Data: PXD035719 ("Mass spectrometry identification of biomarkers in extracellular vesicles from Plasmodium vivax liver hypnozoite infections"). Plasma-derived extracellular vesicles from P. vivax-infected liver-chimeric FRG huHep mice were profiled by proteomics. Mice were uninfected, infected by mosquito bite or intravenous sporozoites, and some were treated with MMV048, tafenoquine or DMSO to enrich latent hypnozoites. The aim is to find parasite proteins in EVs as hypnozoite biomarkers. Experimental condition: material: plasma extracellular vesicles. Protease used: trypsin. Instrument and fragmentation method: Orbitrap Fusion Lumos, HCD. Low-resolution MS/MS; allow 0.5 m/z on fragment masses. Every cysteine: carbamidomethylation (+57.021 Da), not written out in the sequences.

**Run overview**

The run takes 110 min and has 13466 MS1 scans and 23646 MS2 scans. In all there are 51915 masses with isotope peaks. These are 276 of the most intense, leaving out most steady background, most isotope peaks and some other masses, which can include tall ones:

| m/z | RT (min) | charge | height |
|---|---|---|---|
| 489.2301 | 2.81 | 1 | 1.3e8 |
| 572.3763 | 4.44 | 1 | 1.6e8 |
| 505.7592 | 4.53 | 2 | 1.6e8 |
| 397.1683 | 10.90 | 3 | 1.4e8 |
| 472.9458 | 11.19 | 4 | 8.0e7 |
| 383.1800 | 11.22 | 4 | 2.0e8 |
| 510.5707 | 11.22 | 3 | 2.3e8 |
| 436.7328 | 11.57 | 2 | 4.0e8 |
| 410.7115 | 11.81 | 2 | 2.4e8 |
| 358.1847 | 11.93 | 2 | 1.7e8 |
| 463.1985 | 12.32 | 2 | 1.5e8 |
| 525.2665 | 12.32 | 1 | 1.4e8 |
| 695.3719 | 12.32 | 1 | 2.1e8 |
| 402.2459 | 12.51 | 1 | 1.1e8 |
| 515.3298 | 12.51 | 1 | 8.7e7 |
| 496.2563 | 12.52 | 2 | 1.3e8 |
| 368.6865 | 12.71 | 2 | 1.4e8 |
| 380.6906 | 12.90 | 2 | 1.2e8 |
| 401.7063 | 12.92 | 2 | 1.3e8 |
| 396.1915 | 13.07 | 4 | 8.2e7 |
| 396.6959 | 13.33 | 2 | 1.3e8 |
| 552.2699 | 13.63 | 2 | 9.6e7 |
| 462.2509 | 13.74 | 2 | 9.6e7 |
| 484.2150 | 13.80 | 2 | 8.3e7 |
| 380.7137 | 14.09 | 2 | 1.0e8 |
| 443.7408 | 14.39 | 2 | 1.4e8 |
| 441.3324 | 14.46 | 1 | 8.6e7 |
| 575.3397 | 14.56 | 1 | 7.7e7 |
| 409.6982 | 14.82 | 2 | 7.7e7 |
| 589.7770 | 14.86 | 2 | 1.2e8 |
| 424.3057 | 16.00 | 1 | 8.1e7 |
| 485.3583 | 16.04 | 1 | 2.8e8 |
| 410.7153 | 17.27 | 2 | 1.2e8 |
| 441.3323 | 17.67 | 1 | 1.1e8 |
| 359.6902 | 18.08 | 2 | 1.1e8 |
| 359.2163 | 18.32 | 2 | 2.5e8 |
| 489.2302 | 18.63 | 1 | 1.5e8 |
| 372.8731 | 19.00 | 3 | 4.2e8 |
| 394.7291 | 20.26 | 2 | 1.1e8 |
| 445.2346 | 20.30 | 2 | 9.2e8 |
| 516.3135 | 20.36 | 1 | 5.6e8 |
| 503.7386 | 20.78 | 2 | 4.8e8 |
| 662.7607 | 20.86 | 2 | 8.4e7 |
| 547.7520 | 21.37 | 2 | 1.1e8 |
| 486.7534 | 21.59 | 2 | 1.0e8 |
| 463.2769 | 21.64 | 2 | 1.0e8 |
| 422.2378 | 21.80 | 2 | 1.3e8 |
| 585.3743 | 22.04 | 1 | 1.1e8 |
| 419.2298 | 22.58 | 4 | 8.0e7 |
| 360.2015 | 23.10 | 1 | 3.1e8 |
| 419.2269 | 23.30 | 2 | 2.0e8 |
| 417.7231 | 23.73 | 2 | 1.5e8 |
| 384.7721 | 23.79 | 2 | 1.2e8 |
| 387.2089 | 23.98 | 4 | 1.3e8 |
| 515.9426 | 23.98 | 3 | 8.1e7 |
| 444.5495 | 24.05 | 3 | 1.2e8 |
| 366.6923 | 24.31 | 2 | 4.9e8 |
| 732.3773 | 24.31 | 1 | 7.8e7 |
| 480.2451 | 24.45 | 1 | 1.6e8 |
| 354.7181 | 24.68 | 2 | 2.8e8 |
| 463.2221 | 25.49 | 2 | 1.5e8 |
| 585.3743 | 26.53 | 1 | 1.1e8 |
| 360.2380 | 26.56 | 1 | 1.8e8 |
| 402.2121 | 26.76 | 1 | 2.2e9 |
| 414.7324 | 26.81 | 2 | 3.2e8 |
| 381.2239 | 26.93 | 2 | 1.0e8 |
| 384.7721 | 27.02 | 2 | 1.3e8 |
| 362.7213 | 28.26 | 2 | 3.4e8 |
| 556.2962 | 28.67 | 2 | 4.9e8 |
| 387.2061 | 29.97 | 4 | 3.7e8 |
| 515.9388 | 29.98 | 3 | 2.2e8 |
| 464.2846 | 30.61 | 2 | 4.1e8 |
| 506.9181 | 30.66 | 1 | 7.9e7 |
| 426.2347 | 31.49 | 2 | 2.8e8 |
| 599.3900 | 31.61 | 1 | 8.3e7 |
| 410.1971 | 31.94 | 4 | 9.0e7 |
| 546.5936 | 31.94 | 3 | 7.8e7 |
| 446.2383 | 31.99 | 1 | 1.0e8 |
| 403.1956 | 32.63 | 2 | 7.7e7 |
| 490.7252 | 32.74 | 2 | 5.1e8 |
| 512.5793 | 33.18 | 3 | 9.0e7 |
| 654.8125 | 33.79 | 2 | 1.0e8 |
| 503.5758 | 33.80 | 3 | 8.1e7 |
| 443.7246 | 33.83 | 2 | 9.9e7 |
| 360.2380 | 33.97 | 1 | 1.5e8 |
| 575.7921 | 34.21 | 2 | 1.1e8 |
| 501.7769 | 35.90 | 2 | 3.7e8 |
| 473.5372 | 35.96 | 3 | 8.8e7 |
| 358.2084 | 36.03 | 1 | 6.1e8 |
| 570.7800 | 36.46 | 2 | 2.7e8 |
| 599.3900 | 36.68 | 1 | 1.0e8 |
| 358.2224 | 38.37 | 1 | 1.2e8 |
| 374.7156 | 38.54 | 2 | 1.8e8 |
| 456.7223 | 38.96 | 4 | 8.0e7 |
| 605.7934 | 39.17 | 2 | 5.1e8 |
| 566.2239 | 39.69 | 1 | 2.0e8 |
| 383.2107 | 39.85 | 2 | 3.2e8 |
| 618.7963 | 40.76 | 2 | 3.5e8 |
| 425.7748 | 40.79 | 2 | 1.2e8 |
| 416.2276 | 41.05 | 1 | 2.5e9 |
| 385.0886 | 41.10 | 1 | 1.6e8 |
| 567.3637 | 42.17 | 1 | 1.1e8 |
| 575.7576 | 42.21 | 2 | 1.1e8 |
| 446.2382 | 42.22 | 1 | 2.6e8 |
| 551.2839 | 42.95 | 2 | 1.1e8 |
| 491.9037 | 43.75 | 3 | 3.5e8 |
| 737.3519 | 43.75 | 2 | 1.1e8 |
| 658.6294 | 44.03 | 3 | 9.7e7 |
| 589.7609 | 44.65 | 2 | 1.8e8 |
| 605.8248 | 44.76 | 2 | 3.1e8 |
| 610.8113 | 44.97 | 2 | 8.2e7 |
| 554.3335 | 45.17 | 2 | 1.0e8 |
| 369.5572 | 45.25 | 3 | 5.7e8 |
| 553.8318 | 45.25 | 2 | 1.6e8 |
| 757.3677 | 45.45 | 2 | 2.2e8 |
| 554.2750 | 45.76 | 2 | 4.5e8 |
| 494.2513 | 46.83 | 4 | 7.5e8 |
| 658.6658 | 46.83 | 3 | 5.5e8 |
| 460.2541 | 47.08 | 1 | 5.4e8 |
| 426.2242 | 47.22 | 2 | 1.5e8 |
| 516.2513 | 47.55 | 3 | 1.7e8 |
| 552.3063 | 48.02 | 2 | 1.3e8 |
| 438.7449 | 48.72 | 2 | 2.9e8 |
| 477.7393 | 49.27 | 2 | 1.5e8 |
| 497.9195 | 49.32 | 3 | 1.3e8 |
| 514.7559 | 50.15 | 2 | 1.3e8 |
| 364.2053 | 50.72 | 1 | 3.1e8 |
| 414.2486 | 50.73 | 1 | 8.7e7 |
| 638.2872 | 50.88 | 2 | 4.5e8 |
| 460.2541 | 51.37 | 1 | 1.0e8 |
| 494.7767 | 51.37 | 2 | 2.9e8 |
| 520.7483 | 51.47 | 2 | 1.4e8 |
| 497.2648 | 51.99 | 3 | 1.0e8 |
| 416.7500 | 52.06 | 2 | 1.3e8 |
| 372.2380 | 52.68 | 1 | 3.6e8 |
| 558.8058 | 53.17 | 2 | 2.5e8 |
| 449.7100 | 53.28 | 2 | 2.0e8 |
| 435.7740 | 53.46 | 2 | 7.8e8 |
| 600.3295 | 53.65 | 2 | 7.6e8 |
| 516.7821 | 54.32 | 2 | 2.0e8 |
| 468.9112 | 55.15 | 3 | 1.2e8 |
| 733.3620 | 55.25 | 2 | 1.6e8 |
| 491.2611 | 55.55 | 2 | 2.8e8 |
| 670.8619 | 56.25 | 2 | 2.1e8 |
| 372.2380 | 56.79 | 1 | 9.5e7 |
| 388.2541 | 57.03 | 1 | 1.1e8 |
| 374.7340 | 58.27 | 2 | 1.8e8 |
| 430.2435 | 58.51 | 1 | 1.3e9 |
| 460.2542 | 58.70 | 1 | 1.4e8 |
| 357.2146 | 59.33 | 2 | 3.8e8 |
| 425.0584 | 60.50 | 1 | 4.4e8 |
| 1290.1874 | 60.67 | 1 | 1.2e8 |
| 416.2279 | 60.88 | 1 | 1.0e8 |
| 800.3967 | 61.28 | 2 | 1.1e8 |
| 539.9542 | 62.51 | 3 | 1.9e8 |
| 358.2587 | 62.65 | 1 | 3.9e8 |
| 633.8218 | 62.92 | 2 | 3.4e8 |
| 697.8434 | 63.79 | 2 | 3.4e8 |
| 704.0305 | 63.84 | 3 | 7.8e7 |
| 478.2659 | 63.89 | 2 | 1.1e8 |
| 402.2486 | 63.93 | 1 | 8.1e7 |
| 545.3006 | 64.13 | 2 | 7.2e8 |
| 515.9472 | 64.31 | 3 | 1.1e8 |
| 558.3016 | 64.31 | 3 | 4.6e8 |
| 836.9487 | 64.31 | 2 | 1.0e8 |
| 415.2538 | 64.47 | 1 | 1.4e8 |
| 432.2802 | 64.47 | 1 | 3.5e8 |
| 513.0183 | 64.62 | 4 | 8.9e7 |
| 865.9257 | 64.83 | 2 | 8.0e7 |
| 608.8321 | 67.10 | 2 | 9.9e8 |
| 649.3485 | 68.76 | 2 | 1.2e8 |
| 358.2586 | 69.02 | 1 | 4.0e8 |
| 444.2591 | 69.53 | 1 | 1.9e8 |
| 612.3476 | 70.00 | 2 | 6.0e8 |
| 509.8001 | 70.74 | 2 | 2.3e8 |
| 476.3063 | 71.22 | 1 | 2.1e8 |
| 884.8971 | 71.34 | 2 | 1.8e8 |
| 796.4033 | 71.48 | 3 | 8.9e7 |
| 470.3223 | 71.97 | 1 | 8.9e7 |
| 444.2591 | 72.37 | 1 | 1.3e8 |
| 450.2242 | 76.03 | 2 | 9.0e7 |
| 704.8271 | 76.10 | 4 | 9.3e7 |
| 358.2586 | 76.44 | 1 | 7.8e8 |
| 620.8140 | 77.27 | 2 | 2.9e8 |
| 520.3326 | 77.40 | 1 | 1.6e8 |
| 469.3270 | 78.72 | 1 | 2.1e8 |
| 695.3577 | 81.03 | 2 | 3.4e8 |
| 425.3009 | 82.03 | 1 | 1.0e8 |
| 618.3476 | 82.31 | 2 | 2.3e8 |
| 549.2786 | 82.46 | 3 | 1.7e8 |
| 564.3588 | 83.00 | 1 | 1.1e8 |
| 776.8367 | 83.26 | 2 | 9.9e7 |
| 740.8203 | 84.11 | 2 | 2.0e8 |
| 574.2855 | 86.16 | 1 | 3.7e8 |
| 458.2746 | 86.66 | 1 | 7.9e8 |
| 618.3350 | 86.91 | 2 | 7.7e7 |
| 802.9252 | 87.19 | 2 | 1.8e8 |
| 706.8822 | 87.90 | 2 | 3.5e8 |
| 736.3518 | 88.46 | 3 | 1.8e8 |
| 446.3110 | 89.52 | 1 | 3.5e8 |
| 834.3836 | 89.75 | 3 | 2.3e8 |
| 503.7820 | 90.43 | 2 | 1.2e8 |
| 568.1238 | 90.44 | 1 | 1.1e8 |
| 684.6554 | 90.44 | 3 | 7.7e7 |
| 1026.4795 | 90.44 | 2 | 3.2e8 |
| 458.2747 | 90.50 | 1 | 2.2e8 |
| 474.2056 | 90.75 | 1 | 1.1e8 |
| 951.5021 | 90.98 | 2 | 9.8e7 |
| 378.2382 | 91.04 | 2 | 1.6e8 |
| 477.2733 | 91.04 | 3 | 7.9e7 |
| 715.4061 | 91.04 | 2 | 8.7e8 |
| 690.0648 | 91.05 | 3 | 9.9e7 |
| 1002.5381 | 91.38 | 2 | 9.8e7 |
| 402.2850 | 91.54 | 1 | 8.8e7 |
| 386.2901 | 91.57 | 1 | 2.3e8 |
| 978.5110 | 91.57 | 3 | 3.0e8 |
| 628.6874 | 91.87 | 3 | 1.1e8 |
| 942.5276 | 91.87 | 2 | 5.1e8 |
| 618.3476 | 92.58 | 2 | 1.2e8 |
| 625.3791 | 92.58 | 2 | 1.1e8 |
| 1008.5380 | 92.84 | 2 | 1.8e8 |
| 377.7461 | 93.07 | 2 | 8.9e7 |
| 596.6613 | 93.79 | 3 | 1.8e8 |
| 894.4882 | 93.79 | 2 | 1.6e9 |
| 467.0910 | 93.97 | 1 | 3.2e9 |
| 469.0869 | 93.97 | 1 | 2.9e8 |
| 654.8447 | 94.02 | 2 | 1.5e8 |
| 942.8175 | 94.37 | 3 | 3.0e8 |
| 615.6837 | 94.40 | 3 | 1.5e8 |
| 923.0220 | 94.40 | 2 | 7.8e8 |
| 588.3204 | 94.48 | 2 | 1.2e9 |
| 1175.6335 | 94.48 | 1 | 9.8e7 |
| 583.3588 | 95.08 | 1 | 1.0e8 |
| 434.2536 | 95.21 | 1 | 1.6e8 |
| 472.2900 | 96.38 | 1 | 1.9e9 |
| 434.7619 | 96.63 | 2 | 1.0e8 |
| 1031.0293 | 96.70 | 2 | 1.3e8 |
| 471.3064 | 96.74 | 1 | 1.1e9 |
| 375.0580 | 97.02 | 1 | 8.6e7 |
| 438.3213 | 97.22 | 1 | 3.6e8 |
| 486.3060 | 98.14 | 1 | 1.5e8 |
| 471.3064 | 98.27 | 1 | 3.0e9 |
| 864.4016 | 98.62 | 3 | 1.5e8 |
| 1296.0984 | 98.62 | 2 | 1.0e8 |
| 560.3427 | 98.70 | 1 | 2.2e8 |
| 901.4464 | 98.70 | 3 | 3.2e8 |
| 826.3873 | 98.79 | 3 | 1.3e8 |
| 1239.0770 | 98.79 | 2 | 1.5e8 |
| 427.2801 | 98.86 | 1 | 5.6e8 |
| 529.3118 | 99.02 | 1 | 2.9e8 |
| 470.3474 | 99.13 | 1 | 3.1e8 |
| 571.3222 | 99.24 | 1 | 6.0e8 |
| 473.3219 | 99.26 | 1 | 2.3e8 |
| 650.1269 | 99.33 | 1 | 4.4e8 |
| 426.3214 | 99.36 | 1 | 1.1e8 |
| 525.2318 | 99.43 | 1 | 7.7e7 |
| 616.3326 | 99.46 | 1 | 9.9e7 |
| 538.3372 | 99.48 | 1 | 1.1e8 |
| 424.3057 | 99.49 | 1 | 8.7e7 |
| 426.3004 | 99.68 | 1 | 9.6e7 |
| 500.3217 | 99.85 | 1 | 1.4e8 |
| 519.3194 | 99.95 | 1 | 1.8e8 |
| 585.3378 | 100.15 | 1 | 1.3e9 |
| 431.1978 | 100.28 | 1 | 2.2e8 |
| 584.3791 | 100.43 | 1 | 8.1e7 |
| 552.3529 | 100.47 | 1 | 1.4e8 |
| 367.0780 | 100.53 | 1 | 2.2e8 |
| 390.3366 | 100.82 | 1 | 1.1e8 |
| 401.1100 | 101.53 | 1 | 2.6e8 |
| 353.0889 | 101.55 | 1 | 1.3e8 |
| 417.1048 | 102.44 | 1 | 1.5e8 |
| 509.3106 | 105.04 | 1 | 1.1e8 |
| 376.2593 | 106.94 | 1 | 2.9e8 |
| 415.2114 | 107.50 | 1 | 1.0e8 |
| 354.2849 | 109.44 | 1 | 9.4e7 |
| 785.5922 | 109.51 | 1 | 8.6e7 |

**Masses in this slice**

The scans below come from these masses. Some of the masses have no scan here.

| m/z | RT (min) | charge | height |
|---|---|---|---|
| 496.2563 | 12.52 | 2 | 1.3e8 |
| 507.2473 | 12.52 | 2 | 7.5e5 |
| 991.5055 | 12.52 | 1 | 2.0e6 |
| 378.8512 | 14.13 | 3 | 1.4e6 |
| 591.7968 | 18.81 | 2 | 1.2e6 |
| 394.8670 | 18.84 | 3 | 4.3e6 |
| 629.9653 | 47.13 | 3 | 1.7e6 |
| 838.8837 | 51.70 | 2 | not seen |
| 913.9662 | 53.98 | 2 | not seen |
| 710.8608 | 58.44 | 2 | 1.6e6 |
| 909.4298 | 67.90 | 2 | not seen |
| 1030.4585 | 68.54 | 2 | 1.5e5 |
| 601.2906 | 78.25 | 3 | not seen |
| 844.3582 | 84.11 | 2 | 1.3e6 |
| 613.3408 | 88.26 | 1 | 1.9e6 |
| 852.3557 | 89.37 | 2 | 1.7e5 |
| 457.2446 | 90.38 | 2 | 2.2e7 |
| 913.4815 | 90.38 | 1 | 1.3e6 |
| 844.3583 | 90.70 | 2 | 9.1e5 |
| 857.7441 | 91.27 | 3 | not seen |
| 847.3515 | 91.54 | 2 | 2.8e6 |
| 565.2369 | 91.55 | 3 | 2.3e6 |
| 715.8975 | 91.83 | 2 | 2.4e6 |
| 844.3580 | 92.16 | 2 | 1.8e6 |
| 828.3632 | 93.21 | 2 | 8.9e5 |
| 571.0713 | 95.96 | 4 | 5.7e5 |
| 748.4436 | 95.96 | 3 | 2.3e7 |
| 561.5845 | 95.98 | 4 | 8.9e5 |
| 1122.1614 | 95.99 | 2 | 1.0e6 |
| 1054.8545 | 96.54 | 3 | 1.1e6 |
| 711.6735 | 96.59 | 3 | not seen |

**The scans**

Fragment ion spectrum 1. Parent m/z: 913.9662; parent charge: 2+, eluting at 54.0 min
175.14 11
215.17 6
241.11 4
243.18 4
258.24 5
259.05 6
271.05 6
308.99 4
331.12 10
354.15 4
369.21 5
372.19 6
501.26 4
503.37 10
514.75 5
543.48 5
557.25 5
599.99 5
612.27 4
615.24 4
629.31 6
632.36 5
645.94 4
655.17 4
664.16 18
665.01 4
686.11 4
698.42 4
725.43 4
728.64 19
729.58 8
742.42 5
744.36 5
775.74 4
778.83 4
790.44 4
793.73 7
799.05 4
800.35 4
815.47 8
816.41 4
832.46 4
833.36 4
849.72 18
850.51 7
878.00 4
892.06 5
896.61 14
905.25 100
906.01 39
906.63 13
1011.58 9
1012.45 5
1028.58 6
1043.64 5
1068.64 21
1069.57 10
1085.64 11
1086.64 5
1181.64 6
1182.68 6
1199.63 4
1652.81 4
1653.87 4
Assigned peaks: 905.25 is parent-H2O^2, 1068.64 is y10-NH3, 728.64 is y13^2, 849.72 is y15^2, 664.16 is y12^2, 896.61 is b8, 1085.64 is y10, 175.14 is y1, 1069.57 is y10-NH3 isotope, 503.37 is y4, 1011.58 is y9-NH3, 815.47 is y7-NH3, 215.17 is a2, 1181.64 is y11-NH3, 629.31 is b5, 1028.58 is y9, 372.19 is b3, 1182.68 is y11-NH3 isotope, 742.42 is b6, 632.36 is y5, 1012.45 is y9-NH3 isotope, 543.48 is y10^2, 514.75 is y9^2, 1086.64 is y10 isotope, 599.99 is y11^2, 744.36 is y6-NH3, 501.26 is b4, 832.46 is y7, 354.15 is b3-H2O, 725.43 is b6-NH3, 1652.81 is b15, 612.27 is b5-NH3, 243.18 is b2, 816.41 is y7-NH3 isotope, 1653.87 is b15 isotope
Possible identities:
- ELEEQLGPVAEETRAR [firm]

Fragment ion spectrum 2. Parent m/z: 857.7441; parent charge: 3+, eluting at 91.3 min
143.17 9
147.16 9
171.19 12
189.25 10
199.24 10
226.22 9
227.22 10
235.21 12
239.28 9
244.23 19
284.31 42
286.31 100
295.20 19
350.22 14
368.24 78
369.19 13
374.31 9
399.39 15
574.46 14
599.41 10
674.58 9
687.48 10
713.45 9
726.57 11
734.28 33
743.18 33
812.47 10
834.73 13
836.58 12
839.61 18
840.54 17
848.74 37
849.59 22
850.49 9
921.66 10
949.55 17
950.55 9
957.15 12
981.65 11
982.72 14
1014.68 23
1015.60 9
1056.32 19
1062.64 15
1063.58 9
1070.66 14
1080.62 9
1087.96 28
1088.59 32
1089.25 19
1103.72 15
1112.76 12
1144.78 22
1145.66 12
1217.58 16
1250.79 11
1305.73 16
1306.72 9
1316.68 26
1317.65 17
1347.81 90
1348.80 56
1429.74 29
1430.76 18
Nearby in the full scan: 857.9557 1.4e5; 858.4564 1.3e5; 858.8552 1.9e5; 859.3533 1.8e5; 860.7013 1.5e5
Assigned peaks: -
Possible identities: unknown

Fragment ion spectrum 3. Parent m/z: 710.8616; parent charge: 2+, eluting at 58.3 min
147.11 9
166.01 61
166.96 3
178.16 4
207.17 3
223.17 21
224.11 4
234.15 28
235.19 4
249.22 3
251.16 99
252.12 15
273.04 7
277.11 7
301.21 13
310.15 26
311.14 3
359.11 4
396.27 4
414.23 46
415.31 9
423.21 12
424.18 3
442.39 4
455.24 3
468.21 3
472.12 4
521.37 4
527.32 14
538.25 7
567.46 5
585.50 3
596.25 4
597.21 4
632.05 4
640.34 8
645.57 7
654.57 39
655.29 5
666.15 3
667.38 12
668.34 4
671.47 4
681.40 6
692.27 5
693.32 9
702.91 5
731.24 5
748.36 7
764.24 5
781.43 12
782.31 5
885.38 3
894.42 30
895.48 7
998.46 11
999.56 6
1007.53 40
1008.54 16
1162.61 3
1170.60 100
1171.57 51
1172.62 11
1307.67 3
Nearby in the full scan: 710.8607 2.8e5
Assigned peaks: 1170.60 is y9, 251.16 is b2, 1171.57 is y9 isotope, 414.23 is b3, 1007.53 is y8, 654.57 is y10^2, 894.42 is y7, 234.15 is b2-NH3, 310.15 is y2, 223.17 is a2, 1008.54 is y8 isotope, 527.32 is b4, 781.43 is y6, 423.21 is y3, 667.38 is y5, 998.46 is b8, 415.31 is b3 isotope, 147.11 is y1, 640.34 is b5, 538.25 is y4, 895.48 is y7 isotope, 999.56 is b8 isotope, 782.31 is y6 isotope, 764.24 is y6-NH3, 396.27 is b3-H2O, 668.34 is y5 isotope, 424.18 is y3 isotope, 1307.67 is y10
Possible identities:
- IHYLLNEDIM[+31.9898]K [good]

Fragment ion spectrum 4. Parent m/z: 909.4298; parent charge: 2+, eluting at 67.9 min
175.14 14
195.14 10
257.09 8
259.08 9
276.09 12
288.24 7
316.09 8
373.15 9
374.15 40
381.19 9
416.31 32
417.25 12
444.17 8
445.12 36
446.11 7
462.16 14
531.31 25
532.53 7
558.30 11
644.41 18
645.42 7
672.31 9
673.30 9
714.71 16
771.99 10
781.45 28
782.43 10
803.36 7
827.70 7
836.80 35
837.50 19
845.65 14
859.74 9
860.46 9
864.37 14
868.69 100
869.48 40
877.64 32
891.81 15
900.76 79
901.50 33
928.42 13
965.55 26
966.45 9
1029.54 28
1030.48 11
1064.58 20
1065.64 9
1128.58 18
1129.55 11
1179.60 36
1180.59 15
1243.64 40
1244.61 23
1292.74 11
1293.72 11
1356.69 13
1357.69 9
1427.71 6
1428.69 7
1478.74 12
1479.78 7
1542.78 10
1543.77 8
Assigned peaks: 900.76 is parent-H2O^2, 1243.64 is y10, 374.15 is b3-NH3, 445.12 is b4-NH3, 416.31 is y3, 1029.54 is y8, 781.45 is y6, 531.31 is y4, 1244.61 is y10 isotope, 1128.58 is y9, 644.41 is y5, 714.71 is y12^2, 845.65 is y14^2, 462.16 is b4, 175.14 is y1, 1356.69 is y11, 928.42 is y7, 276.09 is b2, 417.25 is y3 isotope, 558.30 is b5-NH3, 1030.48 is y8 isotope, 1129.55 is y9 isotope, 782.43 is y6 isotope, 771.99 is y13^2, 1542.78 is y13, 259.08 is b2-NH3, 673.30 is b6-NH3, 1357.69 is y11 isotope, 672.31 is b6-H2O, 373.15 is b3-H2O, 444.17 is b4-H2O, 1543.77 is y13 isotope, 446.11 is b4-NH3 isotope, 288.24 is y2, 645.42 is y5 isotope, 1427.71 is y12
Possible identities:
- QM[+15.9949]DAIDVTM[+15.9949]HLDQLR [firm]

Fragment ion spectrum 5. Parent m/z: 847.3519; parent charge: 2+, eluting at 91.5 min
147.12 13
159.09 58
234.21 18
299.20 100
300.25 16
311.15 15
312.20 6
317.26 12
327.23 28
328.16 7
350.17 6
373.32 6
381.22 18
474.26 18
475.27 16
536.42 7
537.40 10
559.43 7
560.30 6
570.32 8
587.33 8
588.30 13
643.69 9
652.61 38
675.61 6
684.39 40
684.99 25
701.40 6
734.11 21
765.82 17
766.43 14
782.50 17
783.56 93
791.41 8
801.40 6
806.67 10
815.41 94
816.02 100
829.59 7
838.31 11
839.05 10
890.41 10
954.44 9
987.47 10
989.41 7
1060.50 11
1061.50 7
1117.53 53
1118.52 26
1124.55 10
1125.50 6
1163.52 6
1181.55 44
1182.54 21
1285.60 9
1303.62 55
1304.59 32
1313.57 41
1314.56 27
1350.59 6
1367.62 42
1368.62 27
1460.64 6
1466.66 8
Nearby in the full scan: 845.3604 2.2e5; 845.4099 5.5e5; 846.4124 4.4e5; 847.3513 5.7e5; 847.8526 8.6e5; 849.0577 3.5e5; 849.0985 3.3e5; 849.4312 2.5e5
Assigned peaks: 299.20 is a2, 159.09 is immonium W, 1181.55 is y10, 1367.62 is y11, 1313.57 is b10, 684.39 is y11^2, 327.23 is b2, 1314.56 is b10 isotope, 1368.62 is y11 isotope, 1182.54 is y10 isotope, 381.22 is y3, 234.21 is y2, 765.82 is y12^2, 147.12 is y1, 838.31 is parent-H2O^2, 1124.55 is y9, 1285.60 is a10, 954.44 is y7, 570.32 is b4, 791.41 is y6, 1460.64 is b11, 1163.52 is y10-H2O, 1350.59 is y11-NH3, 1125.50 is y9 isotope
Possible identities:
- YYWGGLYSWDM[+15.9949]SK + a sodium ion in place of a proton (+21.982 Da) (site open) [good]

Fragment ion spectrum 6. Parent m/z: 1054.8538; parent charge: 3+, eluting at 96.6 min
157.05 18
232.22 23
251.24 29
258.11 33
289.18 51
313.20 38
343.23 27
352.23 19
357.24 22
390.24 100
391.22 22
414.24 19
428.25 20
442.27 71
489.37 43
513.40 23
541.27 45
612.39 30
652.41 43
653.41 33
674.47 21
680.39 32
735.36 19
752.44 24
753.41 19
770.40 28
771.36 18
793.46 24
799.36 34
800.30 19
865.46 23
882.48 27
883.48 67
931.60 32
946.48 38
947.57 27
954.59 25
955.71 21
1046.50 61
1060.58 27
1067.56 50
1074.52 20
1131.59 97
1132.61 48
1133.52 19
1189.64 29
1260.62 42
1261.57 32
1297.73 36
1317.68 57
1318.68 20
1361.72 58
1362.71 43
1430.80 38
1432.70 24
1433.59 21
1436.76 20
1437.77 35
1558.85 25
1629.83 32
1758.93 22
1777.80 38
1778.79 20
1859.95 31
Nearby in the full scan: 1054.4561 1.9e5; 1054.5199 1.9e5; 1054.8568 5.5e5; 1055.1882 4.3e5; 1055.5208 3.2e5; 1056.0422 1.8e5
Assigned peaks: 390.24 is y4, 1131.59 is y10, 442.27 is b4, 883.48 is b9, 1361.72 is y12, 289.18 is y3, 1132.61 is y10 isotope, 541.27 is b5, 489.37 is y5, 652.41 is y6, 1362.71 is y12 isotope, 1260.62 is y11, 313.20 is b3, 946.48 is y8, 1777.80 is y16, 799.36 is y7, 1261.57 is y11 isotope, 612.39 is b6, 770.40 is b8, 947.57 is y8 isotope, 954.59 is b10, 1432.70 is y13, 752.44 is b8-H2O, 865.46 is b9-H2O or b17^2, 513.40 is a5, 232.22 is y2, 357.24 is b7^2, 391.22 is y4 isotope, 1433.59 is y13 isotope, 1778.79 is y16 isotope, 1074.52 is y9, 800.30 is y7 isotope, 414.24 is a4, 771.36 is b8 isotope
Possible identities:
- AIQEVATGIAFLGITDEATEGQFM[+15.9949]YVTGGR selected as M+1 [firm]

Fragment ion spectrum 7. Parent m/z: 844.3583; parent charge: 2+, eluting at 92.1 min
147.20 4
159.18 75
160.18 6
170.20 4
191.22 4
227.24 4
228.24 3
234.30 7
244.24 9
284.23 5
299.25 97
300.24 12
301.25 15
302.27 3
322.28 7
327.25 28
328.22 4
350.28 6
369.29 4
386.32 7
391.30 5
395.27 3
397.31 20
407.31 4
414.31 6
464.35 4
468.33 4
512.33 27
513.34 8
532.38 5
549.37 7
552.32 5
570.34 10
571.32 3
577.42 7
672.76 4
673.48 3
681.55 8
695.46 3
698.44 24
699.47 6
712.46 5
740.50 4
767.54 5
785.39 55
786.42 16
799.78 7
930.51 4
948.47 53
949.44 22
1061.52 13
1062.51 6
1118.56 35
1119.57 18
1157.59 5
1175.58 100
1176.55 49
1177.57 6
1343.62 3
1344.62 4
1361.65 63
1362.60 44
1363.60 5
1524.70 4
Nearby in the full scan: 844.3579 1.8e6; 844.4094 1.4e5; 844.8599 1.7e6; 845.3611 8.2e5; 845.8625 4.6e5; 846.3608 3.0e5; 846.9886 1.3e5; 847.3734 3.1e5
Relative to scan 5, this peptide measures about 5.99 Da lighter. Recurring here: that scan's b2, b4, y1 and y2. Shifted by that mass: that scan's y6 to 785.39, y7 to 948.47, y9 to 1118.56, y10 to 1175.58, y11 to 1361.65.
Assigned peaks: 1175.58 is y10, 299.25 is a2, 159.18 is immonium W, 1361.65 is y11, 785.39 is y6, 948.47 is y7, 1362.60 is y11 isotope, 1118.56 is y9, 327.25 is b2, 512.33 is y4, 698.44 is y5, 949.44 is y7 isotope, 397.31 is y3, 1119.57 is y9 isotope, 786.42 is y6 isotope, 1061.52 is y8, 570.34 is b4, 681.55 is y11^2, 513.34 is b3, 234.30 is y2, 699.47 is y5 isotope, 1062.51 is y8 isotope, 767.54 is y6-H2O, 712.46 is a6, 552.32 is b4-H2O, 1157.59 is y10-H2O, 1524.70 is y12, 740.50 is b6, 1344.62 is y11-NH3, 930.51 is y7-H2O, 147.20 is y1, 1343.62 is y11-H2O, 571.32 is b4 isotope
Possible identities:
- YYWGGLYSWDM[+31.9898]SK [good]

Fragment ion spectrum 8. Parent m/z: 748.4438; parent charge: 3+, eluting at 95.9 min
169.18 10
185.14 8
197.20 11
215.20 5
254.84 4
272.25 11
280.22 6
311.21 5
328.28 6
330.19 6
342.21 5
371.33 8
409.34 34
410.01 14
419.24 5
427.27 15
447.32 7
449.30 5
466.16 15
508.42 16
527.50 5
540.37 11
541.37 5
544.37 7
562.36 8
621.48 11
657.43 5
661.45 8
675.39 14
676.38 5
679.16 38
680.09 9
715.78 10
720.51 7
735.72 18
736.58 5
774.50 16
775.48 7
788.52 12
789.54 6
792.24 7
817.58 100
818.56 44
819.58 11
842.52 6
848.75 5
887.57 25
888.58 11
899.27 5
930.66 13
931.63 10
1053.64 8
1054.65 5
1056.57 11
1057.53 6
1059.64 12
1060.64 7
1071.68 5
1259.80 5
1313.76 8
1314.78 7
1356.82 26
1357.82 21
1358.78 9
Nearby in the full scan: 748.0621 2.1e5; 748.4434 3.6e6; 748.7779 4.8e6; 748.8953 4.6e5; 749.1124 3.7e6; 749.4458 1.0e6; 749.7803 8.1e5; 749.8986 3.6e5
Assigned peaks: 817.58 is y7, 818.56 is y7 isotope, 679.16 is y12^2, 409.34 is y7^2, 1356.82 is y12, 887.57 is b8, 1357.82 is y12 isotope, 735.72 is y13^2, 774.50 is b7, 508.42 is y4, 466.16 is y8^2, 930.66 is y8, 1059.64 is y9, 888.58 is b8 isotope, 621.48 is y5, 272.25 is y2, 197.20 is b2, 715.78 is y19^3, 931.63 is y8 isotope, 169.18 is a2, 371.33 is y3, 1313.76 is b12, 1053.64 is b10-H2O, 661.45 is b6, 1060.64 is y9 isotope, 720.51 is y6, 792.24 is y14^2, 447.32 is b4, 775.48 is b7 isotope, 1314.78 is b12 isotope, 1054.65 is b10-H2O isotope, 1071.68 is b10, 657.43 is b12^2, 848.75 is y15^2, 1259.80 is y11, 311.21 is y5^2, 899.27 is y16^2, 527.50 is b10-H2O^2, 254.84 is y4^2
Possible identities:
- VPSYTLILPSLELPVLHVPR [firm]

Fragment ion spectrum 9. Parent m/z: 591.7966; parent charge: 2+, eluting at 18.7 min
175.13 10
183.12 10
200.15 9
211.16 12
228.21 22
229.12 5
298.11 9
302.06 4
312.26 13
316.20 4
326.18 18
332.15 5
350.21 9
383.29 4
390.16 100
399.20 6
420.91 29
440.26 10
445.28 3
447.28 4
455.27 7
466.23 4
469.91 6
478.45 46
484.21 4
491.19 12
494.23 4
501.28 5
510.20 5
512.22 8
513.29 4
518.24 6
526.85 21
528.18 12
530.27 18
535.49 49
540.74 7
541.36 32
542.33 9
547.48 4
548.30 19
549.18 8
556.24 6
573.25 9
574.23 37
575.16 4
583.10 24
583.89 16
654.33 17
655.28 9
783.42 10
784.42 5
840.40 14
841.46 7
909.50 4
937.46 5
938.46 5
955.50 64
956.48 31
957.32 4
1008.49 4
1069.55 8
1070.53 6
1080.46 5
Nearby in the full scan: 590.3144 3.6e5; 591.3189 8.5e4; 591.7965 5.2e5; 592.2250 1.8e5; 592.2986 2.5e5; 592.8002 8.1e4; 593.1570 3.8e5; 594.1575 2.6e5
Assigned peaks: 955.50 is y8, 535.49 is y9^2, 478.45 is y8^2, 541.36 is y4, 956.48 is y8 isotope, 420.91 is y7^2, 583.10 is parent-H2O^2, 228.21 is b2, 326.18 is b3-NH3, 654.33 is y5, 840.40 is y7, 312.26 is y2, 211.16 is b2-NH3, 175.13 is y1, 783.42 is y6, 440.26 is y3, 542.33 is y4 isotope, 200.15 is a2, 655.28 is y5 isotope, 512.22 is b5-NH3, 1069.55 is y9, 841.46 is y7 isotope, 1070.53 is y9 isotope, 938.46 is y8-NH3, 937.46 is y8-H2O, 784.42 is y6 isotope, 501.28 is a5, 1008.49 is b9, 513.29 is b5-NH3 isotope
Possible identities:
- LNN[+0.9840]GEITQHR [firm]

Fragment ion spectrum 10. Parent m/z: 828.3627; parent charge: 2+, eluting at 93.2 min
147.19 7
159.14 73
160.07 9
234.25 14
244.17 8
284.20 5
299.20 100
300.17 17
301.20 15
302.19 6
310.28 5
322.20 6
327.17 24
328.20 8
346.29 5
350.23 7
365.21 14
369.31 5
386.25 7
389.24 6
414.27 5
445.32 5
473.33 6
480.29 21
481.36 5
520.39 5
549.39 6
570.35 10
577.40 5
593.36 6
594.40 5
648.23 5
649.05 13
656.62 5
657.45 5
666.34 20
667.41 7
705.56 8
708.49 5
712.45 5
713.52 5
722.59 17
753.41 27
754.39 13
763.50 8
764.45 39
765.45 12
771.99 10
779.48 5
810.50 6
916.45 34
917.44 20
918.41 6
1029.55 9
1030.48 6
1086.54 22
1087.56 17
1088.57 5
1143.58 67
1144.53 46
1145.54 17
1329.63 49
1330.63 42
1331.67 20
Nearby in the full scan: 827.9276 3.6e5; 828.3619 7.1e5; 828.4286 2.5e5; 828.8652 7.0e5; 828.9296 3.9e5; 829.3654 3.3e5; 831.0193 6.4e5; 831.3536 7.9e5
Relative to scan 7, the neutral mass is about 31.99 Da lighter. Recurring here: that scan's b2, b4, y1 and y2. Moved by the same mass: that scan's y3 to 365.21, y4 to 480.29, y5 to 666.34, y6 to 753.41, y7 to 916.45.
Assigned peaks: 299.20 is a2, 159.14 is immonium W, 1143.58 is y10, 1329.63 is y11, 1144.53 is y10 isotope, 1330.63 is y11 isotope, 916.45 is y7, 753.41 is y6, 327.17 is b2, 1086.54 is y9, 480.29 is y4, 666.34 is y5, 917.44 is y7 isotope, 1087.56 is y9 isotope, 234.25 is y2, 365.21 is y3, 754.39 is y6 isotope, 570.35 is b4, 1029.55 is y8, 667.41 is y5 isotope, 147.19 is y1, 1030.48 is y8 isotope, 481.36 is y4 isotope, 712.45 is a6
Possible identities:
- YYWGGLYSWDMSK [firm]

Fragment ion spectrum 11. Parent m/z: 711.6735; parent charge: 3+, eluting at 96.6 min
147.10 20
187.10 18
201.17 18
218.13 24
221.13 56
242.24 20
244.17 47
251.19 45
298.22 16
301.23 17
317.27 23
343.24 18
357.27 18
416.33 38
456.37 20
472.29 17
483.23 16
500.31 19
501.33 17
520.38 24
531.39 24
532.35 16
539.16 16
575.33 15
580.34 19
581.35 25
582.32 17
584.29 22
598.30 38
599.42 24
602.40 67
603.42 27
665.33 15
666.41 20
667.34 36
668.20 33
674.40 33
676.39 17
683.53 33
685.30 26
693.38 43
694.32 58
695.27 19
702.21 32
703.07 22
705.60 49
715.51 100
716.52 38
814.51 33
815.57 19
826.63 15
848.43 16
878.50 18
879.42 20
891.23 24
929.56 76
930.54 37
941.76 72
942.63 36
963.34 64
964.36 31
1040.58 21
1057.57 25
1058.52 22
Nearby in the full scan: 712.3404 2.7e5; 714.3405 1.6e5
Assigned peaks: 715.51 is y7, 929.56 is y9, 602.40 is y6, 963.34 is b8, 716.52 is y7 isotope, 416.33 is y4, 930.54 is y9 isotope, 814.51 is y8, 964.36 is b8 isotope, 603.42 is y6 isotope, 685.30 is b6, 1057.57 is y10, 531.39 is y5, 520.38 is y10-H2O^2, 317.27 is y3, 584.29 is b5, 1040.58 is y10-NH3, 147.10 is y1, 242.24 is y2-H2O, 815.57 is y8 isotope, 848.43 is b7
Possible identities:
- FSM[+15.9949]SDTYDLQDVLADVGIK [firm]

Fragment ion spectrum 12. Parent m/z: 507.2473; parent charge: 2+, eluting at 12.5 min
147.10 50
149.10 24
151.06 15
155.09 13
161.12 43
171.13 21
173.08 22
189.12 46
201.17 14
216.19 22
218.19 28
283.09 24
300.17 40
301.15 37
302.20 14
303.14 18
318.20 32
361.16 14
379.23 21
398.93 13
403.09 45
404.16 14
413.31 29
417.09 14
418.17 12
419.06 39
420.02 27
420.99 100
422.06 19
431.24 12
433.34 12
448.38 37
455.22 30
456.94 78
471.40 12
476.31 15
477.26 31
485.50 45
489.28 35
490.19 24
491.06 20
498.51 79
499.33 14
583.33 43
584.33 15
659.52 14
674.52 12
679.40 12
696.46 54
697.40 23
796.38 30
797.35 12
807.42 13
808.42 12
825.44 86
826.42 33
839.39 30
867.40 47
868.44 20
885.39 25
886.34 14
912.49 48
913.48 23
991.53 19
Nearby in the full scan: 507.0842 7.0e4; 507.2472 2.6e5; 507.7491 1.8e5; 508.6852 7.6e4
Assigned peaks: -
Possible identities: no confident match

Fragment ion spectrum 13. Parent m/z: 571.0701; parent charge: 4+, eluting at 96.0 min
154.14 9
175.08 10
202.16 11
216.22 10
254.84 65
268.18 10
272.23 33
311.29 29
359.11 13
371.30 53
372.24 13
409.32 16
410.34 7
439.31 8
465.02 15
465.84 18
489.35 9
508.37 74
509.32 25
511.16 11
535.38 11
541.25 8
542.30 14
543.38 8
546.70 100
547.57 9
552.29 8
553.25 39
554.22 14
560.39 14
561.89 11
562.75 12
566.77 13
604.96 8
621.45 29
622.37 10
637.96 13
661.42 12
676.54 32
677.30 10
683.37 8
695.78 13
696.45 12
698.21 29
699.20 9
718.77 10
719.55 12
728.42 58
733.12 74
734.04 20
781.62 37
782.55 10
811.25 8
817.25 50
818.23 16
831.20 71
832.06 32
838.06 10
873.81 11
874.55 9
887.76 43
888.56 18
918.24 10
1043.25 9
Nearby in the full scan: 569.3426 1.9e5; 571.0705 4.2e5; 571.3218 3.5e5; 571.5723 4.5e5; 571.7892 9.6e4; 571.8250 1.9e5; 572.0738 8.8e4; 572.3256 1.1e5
Against scan 8, the neutral mass is about 37.94 Da heavier. The peaks in common include scan 8's b6, y2, y3, y4, y4^2, y5, y5^2 and y7^2. Shifted by that mass, divided by the ion's charge: scan 8's b12^2 to 676.54, y12^2 to 698.21, y14^2 to 811.25, y16^2 to 918.24, y19^3 to 728.42.
Assigned peaks: 733.12 is b13^2, 508.37 is y4, 831.20 is b15^2, 254.84 is y4^2, 728.42 is y19^3, 371.30 is y3, 887.76 is b16^2, 781.62 is b14^2, 272.23 is y2, 676.54 is b12^2, 311.29 is y5^2, 621.45 is y5, 698.21 is y12^2, 509.32 is y4 isotope, 465.84 is y8^2 or y12^3, 409.32 is y7^2, 566.77 is parent-H2O^4, 372.24 is y3 isotope, 661.42 is b6, 175.08 is y1, 622.37 is y5 isotope, 918.24 is y16^2, 1043.25 is y18^2, 811.25 is y14^2, 541.25 is y14^3
Possible identities:
- VPSYTLILPSLELPVLHVPR plus a calcium ion in place of two protons (+37.947 Da), site not determined [good]

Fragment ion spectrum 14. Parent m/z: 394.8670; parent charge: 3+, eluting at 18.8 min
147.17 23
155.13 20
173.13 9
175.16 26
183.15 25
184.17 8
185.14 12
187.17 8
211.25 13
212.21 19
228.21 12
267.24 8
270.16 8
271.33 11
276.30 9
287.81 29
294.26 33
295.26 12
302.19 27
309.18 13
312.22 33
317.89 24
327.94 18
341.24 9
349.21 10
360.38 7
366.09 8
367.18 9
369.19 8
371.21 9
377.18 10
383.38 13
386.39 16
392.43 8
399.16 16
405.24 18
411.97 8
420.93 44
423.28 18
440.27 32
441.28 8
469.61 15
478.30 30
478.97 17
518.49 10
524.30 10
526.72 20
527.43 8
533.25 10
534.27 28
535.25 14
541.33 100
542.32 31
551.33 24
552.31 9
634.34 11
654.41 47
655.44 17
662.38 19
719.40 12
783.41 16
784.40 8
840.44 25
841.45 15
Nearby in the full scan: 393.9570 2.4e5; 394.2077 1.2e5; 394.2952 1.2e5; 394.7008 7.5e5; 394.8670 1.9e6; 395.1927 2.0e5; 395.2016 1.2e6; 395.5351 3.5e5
Same neutral mass as scan 9, at another charge and at about the same time. Shared peaks include that scan's y2, y3, y4, y5, y6, y7, y7^2 and y8^2.
Assigned peaks: 541.33 is y4, 654.41 is y5, 420.93 is y7^2, 294.26 is y2-H2O, 312.22 is y2, 440.27 is y3, 542.32 is y4 isotope, 478.30 is y8^2, 175.16 is y1, 840.44 is y7, 327.94 is y5^2, 423.28 is y3-NH3, 655.44 is y5 isotope, 783.41 is y6, 841.45 is y7 isotope, 228.21 is b2, 271.33 is y4^2, 524.30 is y4-NH3, 441.28 is y3 isotope, 392.43 is y6^2, 784.40 is y6 isotope
Possible identities:
- LNN[+0.9840]GEITQHR [good]

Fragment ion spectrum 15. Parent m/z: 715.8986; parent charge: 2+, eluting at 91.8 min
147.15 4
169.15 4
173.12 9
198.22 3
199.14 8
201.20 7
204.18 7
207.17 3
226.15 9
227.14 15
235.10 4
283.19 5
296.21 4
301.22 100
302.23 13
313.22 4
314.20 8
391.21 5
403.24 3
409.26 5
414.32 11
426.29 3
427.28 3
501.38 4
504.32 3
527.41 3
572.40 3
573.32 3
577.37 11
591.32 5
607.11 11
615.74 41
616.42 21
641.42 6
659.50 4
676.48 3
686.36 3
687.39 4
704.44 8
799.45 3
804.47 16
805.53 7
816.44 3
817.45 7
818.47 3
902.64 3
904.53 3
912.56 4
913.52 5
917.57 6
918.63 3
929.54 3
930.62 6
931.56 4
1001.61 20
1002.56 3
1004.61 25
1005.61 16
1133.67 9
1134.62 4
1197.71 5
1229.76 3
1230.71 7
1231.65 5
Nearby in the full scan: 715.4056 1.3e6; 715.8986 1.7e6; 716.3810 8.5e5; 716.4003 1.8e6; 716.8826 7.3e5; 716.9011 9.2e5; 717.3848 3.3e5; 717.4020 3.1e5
Assigned peaks: 301.22 is y3, 615.74 is y11^2, 1004.61 is y9, 804.47 is y7, 1005.61 is y9 isotope, 414.32 is y4, 607.11 is y11-H2O^2, 173.12 is a2, 1133.67 is y10, 204.18 is y2, 805.53 is y7 isotope, 201.20 is b2, 1230.71 is y11, 917.57 is y8, 641.42 is y6, 1231.65 is y11 isotope, 409.26 is b4-H2O, 283.19 is y3-H2O, 659.50 is y12^2, 147.15 is y1, 1134.62 is y10 isotope, 427.28 is b4, 527.41 is y5, 918.63 is y8 isotope, 904.53 is b8
Possible identities:
- LSPQ[+0.9840]SIYNLLPGK [good]

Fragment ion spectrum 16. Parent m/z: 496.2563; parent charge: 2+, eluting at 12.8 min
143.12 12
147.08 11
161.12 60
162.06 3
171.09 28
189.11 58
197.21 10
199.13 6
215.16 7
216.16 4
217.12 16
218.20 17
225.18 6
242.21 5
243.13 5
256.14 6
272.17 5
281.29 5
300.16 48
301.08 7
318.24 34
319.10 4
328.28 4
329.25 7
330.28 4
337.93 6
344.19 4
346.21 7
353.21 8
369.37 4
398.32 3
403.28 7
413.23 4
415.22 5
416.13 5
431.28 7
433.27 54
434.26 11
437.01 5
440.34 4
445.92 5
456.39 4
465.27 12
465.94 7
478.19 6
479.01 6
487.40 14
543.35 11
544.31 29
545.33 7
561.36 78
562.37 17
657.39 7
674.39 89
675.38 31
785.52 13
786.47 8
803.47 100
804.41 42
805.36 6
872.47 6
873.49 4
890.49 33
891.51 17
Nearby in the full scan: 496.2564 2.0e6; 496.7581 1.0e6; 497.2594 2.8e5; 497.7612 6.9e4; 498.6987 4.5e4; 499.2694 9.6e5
Assigned peaks: 803.47 is y7, 674.39 is y6, 561.36 is y5, 161.12 is a2, 189.11 is b2, 433.27 is y4, 300.16 is b3-H2O, 804.41 is y7 isotope, 318.24 is b3, 890.49 is y8, 675.38 is y6 isotope, 544.31 is y5-NH3, 171.09 is b2-H2O, 562.37 is y5 isotope, 891.51 is y8 isotope, 218.20 is y2, 217.12 is y4^2, 487.40 is parent-H2O^2, 785.52 is y7-H2O, 434.26 is y4 isotope, 543.35 is y5-H2O, 147.08 is y1, 403.28 is a4, 346.21 is y3, 431.28 is b4, 545.33 is y5-NH3 isotope, 657.39 is y6-NH3, 872.47 is y8-H2O, 281.29 is y5^2, 415.22 is y4-H2O, 413.23 is b4-H2O, 328.28 is y3-H2O
Possible identities:
- TSEIQSQAK [firm]

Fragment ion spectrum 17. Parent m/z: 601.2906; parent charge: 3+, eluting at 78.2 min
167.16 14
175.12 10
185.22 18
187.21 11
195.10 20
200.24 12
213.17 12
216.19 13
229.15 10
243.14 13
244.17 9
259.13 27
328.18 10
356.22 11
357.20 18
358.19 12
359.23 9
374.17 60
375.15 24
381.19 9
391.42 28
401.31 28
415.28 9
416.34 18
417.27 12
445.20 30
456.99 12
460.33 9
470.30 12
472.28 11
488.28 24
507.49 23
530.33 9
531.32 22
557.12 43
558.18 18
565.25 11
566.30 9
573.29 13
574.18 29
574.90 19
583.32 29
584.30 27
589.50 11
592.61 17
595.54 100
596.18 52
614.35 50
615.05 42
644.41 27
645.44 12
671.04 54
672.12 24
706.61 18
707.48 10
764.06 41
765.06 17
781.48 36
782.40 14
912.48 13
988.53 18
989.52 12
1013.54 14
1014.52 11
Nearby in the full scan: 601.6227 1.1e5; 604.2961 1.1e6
Compared with scan 4, the neutral mass is about 16.00 Da lighter. Recurring here: scan 4's y1, y3, y4, y5 and y6. Moved by the same mass, divided by the ion's charge: that scan's y7 to 912.48, y8 to 1013.54, y12^2 to 706.61, y13^2 to 764.06.
Assigned peaks: 595.54 is parent-H2O^3, 374.17 is b3-NH3, 671.04 is y11^2, 614.35 is y10^2, 557.12 is y9^2, 764.06 is y13^2, 781.48 is y6, 445.20 is b4-NH3 or b8^2, 391.42 is y6^2, 259.13 is b2-NH3, 644.41 is y5, 507.49 is y8^2, 531.32 is y4, 706.61 is y12^2, 416.34 is y3, 782.40 is y6 isotope, 1013.54 is y8, 912.48 is y7, 645.44 is y5 isotope, 456.99 is y7^2, 1014.52 is y8 isotope, 175.12 is y1
Possible identities:
- QM[+15.9949]DAIDVTMHLDQLR [firm]

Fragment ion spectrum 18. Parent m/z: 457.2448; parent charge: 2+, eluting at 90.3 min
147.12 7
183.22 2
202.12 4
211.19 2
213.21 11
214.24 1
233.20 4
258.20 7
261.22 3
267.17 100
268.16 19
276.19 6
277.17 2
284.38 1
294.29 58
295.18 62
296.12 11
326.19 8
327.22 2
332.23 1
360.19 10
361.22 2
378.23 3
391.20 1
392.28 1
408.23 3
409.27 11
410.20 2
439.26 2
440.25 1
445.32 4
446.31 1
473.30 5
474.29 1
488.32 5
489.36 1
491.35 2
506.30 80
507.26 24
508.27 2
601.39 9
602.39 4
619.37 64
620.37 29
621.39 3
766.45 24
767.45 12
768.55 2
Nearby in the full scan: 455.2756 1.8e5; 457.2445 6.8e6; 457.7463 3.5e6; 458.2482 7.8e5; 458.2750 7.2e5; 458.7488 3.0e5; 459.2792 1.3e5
Assigned peaks: 267.17 is a2, 506.30 is y4, 619.37 is y5, 295.18 is b2, 294.29 is y2, 620.37 is b5, 766.45 is y6, 507.26 is y4 isotope, 767.45 is b6, 409.27 is y3, 601.39 is y5-H2O, 147.12 is y1, 276.19 is y2-H2O, 488.32 is y4-H2O, 408.23 is b3, 621.39 is b5 isotope, 410.20 is y3 isotope, 768.55 is b6 isotope
Possible identities:
- FFLPDFK [firm]

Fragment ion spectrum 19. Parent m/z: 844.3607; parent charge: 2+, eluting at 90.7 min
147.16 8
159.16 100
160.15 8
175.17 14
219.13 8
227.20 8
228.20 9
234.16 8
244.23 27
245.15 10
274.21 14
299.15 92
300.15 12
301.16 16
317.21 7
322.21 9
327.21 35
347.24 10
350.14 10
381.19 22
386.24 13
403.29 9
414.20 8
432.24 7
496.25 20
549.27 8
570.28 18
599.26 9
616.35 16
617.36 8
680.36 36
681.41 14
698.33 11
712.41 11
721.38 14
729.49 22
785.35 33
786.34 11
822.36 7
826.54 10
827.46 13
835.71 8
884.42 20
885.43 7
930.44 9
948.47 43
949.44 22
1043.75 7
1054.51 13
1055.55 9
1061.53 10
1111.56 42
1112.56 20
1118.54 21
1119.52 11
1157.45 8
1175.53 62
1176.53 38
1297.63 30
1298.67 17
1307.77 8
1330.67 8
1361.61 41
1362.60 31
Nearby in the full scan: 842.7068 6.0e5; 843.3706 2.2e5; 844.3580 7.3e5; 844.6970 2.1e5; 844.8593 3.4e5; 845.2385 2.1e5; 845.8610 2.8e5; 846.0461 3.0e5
Compared with scan 5, the neutral mass is about 5.98 Da lighter. Shared peaks include scan 5's b2, b4, y1, y2 and y3. Shifted by that mass: scan 5's y6 to 785.35, y7 to 948.47, y9 to 1118.54, y10 to 1175.53, y11 to 1361.61.
Assigned peaks: 159.16 is immonium W, 299.15 is a2, 1175.53 is y10, 948.47 is y7, 1361.61 is y11, 1176.53 is y10 isotope, 327.21 is b2, 785.35 is y6, 1362.60 is y11 isotope, 949.44 is y7 isotope, 381.19 is y3, 1118.54 is y9, 496.25 is y4, 570.28 is b4, 1119.52 is y9 isotope, 786.34 is y6 isotope, 698.33 is y5, 712.41 is a6, 1061.53 is y8, 930.44 is y7-H2O, 599.26 is a5, 835.71 is parent-H2O^2, 147.16 is y1, 234.16 is y2
Possible identities:
- YYWGGLYSW[+15.9949]DM[+15.9949]SK [fair]

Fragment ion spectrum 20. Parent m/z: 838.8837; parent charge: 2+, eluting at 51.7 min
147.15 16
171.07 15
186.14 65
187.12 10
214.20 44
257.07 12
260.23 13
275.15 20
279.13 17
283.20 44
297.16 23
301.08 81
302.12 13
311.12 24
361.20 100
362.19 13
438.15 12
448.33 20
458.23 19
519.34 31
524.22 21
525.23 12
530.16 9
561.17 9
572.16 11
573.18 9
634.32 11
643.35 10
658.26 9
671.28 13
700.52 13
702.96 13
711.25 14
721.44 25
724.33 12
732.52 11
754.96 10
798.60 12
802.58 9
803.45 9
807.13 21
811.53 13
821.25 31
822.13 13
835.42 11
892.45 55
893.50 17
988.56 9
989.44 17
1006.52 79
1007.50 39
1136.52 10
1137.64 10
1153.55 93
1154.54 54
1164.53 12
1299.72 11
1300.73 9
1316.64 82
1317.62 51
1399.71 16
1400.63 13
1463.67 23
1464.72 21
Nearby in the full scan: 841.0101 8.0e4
Assigned peaks: 361.20 is b3 or y3, 1153.55 is y11, 1316.64 is y12, 1006.52 is y10, 186.14 is a2, 892.45 is y9, 1154.54 is y11 isotope, 1317.62 is y12 isotope, 214.20 is b2, 1007.50 is y10 isotope, 519.34 is y5, 721.44 is y7, 1463.67 is y13, 524.22 is b4, 1464.72 is y13 isotope, 448.33 is y4, 893.50 is y9 isotope, 989.44 is y10-NH3, 147.15 is y1, 671.28 is b5, 260.23 is y2, 835.42 is y8, 634.32 is y6, 732.52 is y13^2, 643.35 is a5, 1136.52 is y11-NH3
Possible identities:
- NVM[+15.9949]YFNGNSDASTIK [firm]

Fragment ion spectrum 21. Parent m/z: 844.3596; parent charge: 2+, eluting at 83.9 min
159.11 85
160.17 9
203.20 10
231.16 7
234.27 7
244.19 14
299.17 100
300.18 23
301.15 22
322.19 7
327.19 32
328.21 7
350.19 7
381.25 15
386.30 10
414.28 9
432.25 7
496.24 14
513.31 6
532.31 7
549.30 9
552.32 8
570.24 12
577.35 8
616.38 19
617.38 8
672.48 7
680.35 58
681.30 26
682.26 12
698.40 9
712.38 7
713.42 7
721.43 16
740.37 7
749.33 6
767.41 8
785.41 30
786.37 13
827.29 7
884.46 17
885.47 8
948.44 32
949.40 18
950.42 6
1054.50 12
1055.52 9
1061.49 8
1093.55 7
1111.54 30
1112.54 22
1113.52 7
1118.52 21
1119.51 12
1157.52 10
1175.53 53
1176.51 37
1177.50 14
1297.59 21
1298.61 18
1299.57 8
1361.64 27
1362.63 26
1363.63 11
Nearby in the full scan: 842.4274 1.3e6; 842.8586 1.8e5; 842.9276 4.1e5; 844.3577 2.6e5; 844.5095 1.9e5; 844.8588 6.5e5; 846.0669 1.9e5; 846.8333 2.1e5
Compared with scan 5, the neutral mass is about 5.98 Da lighter. The peaks in common include that scan's b2, b4, y2 and y3. Moved by the same mass: that scan's y6 to 785.41, y7 to 948.44, y9 to 1118.52, y10 to 1175.53, y11 to 1361.64.
Assigned peaks: 299.17 is a2, 159.11 is immonium W, 680.35 is y5-H2O, 1175.53 is y10, 1176.51 is y10 isotope, 948.44 is y7, 327.19 is b2, 785.41 is y6, 1361.64 is y11, 1362.63 is y11 isotope, 1118.52 is y9, 949.40 is y7 isotope, 381.25 is y3, 496.24 is y4, 786.37 is y6 isotope, 570.24 is b4, 1119.51 is y9 isotope, 1157.52 is y10-H2O, 698.40 is y5, 552.32 is b4-H2O, 767.41 is y6-H2O, 1061.49 is y8, 234.27 is y2, 740.37 is b6, 672.48 is y11-H2O^2, 712.38 is a6, 513.31 is b3
Possible identities:
- YYWGGLYSW[+15.9949]DM[+15.9949]SK [fair]

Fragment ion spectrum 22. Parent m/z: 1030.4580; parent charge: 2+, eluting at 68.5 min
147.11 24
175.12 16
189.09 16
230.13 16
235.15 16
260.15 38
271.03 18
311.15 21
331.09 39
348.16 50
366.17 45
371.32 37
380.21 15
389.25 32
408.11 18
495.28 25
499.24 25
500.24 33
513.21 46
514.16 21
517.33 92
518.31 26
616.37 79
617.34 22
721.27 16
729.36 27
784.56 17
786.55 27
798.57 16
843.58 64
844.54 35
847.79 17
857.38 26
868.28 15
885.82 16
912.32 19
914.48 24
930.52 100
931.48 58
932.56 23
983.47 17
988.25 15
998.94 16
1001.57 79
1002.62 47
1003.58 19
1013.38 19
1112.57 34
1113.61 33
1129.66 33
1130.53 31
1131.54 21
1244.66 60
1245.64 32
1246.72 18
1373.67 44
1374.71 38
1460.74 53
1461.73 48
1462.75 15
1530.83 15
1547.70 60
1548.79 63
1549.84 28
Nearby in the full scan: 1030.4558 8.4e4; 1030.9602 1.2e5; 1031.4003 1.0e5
Assigned peaks: 930.52 is y9, 517.33 is y4, 1001.57 is y10, 616.37 is y5, 843.58 is y8, 1548.79 is y15 isotope, 1244.66 is y12, 1547.70 is y15, 931.48 is y9 isotope, 1460.74 is y14, 348.16 is b3-H2O, 1461.73 is y14 isotope, 1002.62 is y10 isotope, 513.21 is b4, 366.17 is b3, 1373.67 is y13, 260.15 is y2, 1374.71 is y13 isotope, 844.54 is y8 isotope, 500.24 is y4-NH3, 1129.66 is y11, 389.25 is y3, 1245.64 is y12 isotope, 729.36 is y6, 786.55 is y7, 518.31 is y4 isotope, 495.28 is b4-H2O, 499.24 is y4-H2O, 147.11 is y1, 617.34 is y5 isotope, 983.47 is y10-H2O, 175.12 is a2, 1530.83 is y15-NH3
Possible identities:
- DSYM[+15.9949]SSEDQASGGIVQELK [firm]

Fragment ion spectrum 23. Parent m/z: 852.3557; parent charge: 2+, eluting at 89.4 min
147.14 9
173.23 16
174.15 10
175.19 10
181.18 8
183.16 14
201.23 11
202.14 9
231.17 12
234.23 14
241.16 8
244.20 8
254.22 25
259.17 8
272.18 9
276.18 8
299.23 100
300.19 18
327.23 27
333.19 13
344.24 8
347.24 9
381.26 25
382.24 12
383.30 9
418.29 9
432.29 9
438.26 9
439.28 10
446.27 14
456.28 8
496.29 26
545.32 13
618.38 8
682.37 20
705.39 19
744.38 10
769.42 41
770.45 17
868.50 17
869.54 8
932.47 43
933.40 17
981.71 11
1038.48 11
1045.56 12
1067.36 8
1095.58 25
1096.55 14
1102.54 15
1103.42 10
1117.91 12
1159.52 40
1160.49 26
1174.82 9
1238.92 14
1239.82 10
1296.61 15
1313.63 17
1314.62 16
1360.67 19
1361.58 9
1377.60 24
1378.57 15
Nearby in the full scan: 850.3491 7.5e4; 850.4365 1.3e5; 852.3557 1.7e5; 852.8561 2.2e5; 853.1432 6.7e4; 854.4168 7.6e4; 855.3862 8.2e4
Compared with scan 7, this peptide measures about 15.99 Da heavier. The peaks in common include scan 7's b2, y1 and y2. Moved by the same mass: scan 7's y11 to 1377.60.
Assigned peaks: 299.23 is a2, 932.47 is y7, 769.42 is y6, 1159.52 is y10, 327.23 is b2, 1160.49 is y10 isotope, 496.29 is y4, 381.26 is y3, 1377.60 is y11, 682.37 is y5, 1360.67 is y11-NH3, 933.40 is y7 isotope, 770.45 is y6 isotope, 1378.57 is y11 isotope, 1102.54 is y9, 234.23 is y2, 545.32 is b3, 1045.56 is y8, 1103.42 is y9 isotope, 744.38 is a6, 1361.58 is y11-NH3 isotope, 147.14 is y1
Possible identities:
- YYW[+31.9898]GGLYSWDM[+15.9949]SK [good]

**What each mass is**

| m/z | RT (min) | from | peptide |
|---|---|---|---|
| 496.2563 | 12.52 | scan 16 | TSEIQSQAK |
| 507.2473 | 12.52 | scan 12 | unlabelled |
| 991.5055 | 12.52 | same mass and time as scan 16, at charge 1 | TSEIQSQAK |
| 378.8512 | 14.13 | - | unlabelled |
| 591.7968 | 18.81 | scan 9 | LNN[+0.9840]GEITQHR |
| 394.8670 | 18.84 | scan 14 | LNN[+0.9840]GEITQHR |
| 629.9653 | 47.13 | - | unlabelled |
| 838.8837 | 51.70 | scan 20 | NVM[+15.9949]YFNGNSDASTIK |
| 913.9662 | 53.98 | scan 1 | ELEEQLGPVAEETRAR |
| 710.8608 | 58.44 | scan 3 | IHYLLNEDIM[+31.9898]K |
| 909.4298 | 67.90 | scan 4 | QM[+15.9949]DAIDVTM[+15.9949]HLDQLR |
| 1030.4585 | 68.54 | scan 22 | DSYM[+15.9949]SSEDQASGGIVQELK |
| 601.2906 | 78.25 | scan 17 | QM[+15.9949]DAIDVTMHLDQLR |
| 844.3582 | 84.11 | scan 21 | YYWGGLYSW[+15.9949]DM[+15.9949]SK (uncertain) |
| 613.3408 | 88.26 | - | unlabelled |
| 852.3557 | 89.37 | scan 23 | YYW[+31.9898]GGLYSWDM[+15.9949]SK |
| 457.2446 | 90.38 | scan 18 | FFLPDFK |
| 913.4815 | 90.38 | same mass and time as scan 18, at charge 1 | FFLPDFK |
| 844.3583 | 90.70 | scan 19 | YYWGGLYSW[+15.9949]DM[+15.9949]SK (uncertain) |
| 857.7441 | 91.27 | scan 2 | unlabelled |
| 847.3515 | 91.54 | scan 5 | YYWGGLYSWDM[+15.9949]SK and a sodium ion in place of a proton (+21.982 Da), position not fixed by the fragments |
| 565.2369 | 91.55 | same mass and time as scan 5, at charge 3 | YYWGGLYSWDM[+15.9949]SK + a sodium ion in place of a proton (+21.982 Da) (site open) |
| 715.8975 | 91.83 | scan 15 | LSPQ[+0.9840]SIYNLLPGK |
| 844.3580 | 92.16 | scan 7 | YYWGGLYSWDM[+31.9898]SK |
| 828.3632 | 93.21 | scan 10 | YYWGGLYSWDMSK |
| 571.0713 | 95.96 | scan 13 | VPSYTLILPSLELPVLHVPR, carrying a calcium ion in place of two protons (+37.947 Da) at an undetermined site |
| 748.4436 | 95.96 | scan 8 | VPSYTLILPSLELPVLHVPR |
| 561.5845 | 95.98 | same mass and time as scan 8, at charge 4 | VPSYTLILPSLELPVLHVPR |
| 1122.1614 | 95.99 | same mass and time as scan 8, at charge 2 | VPSYTLILPSLELPVLHVPR |
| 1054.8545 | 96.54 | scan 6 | AIQEVATGIAFLGITDEATEGQFM[+15.9949]YVTGGR selected as M+1 |
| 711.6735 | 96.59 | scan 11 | FSM[+15.9949]SDTYDLQDVLADVGIK |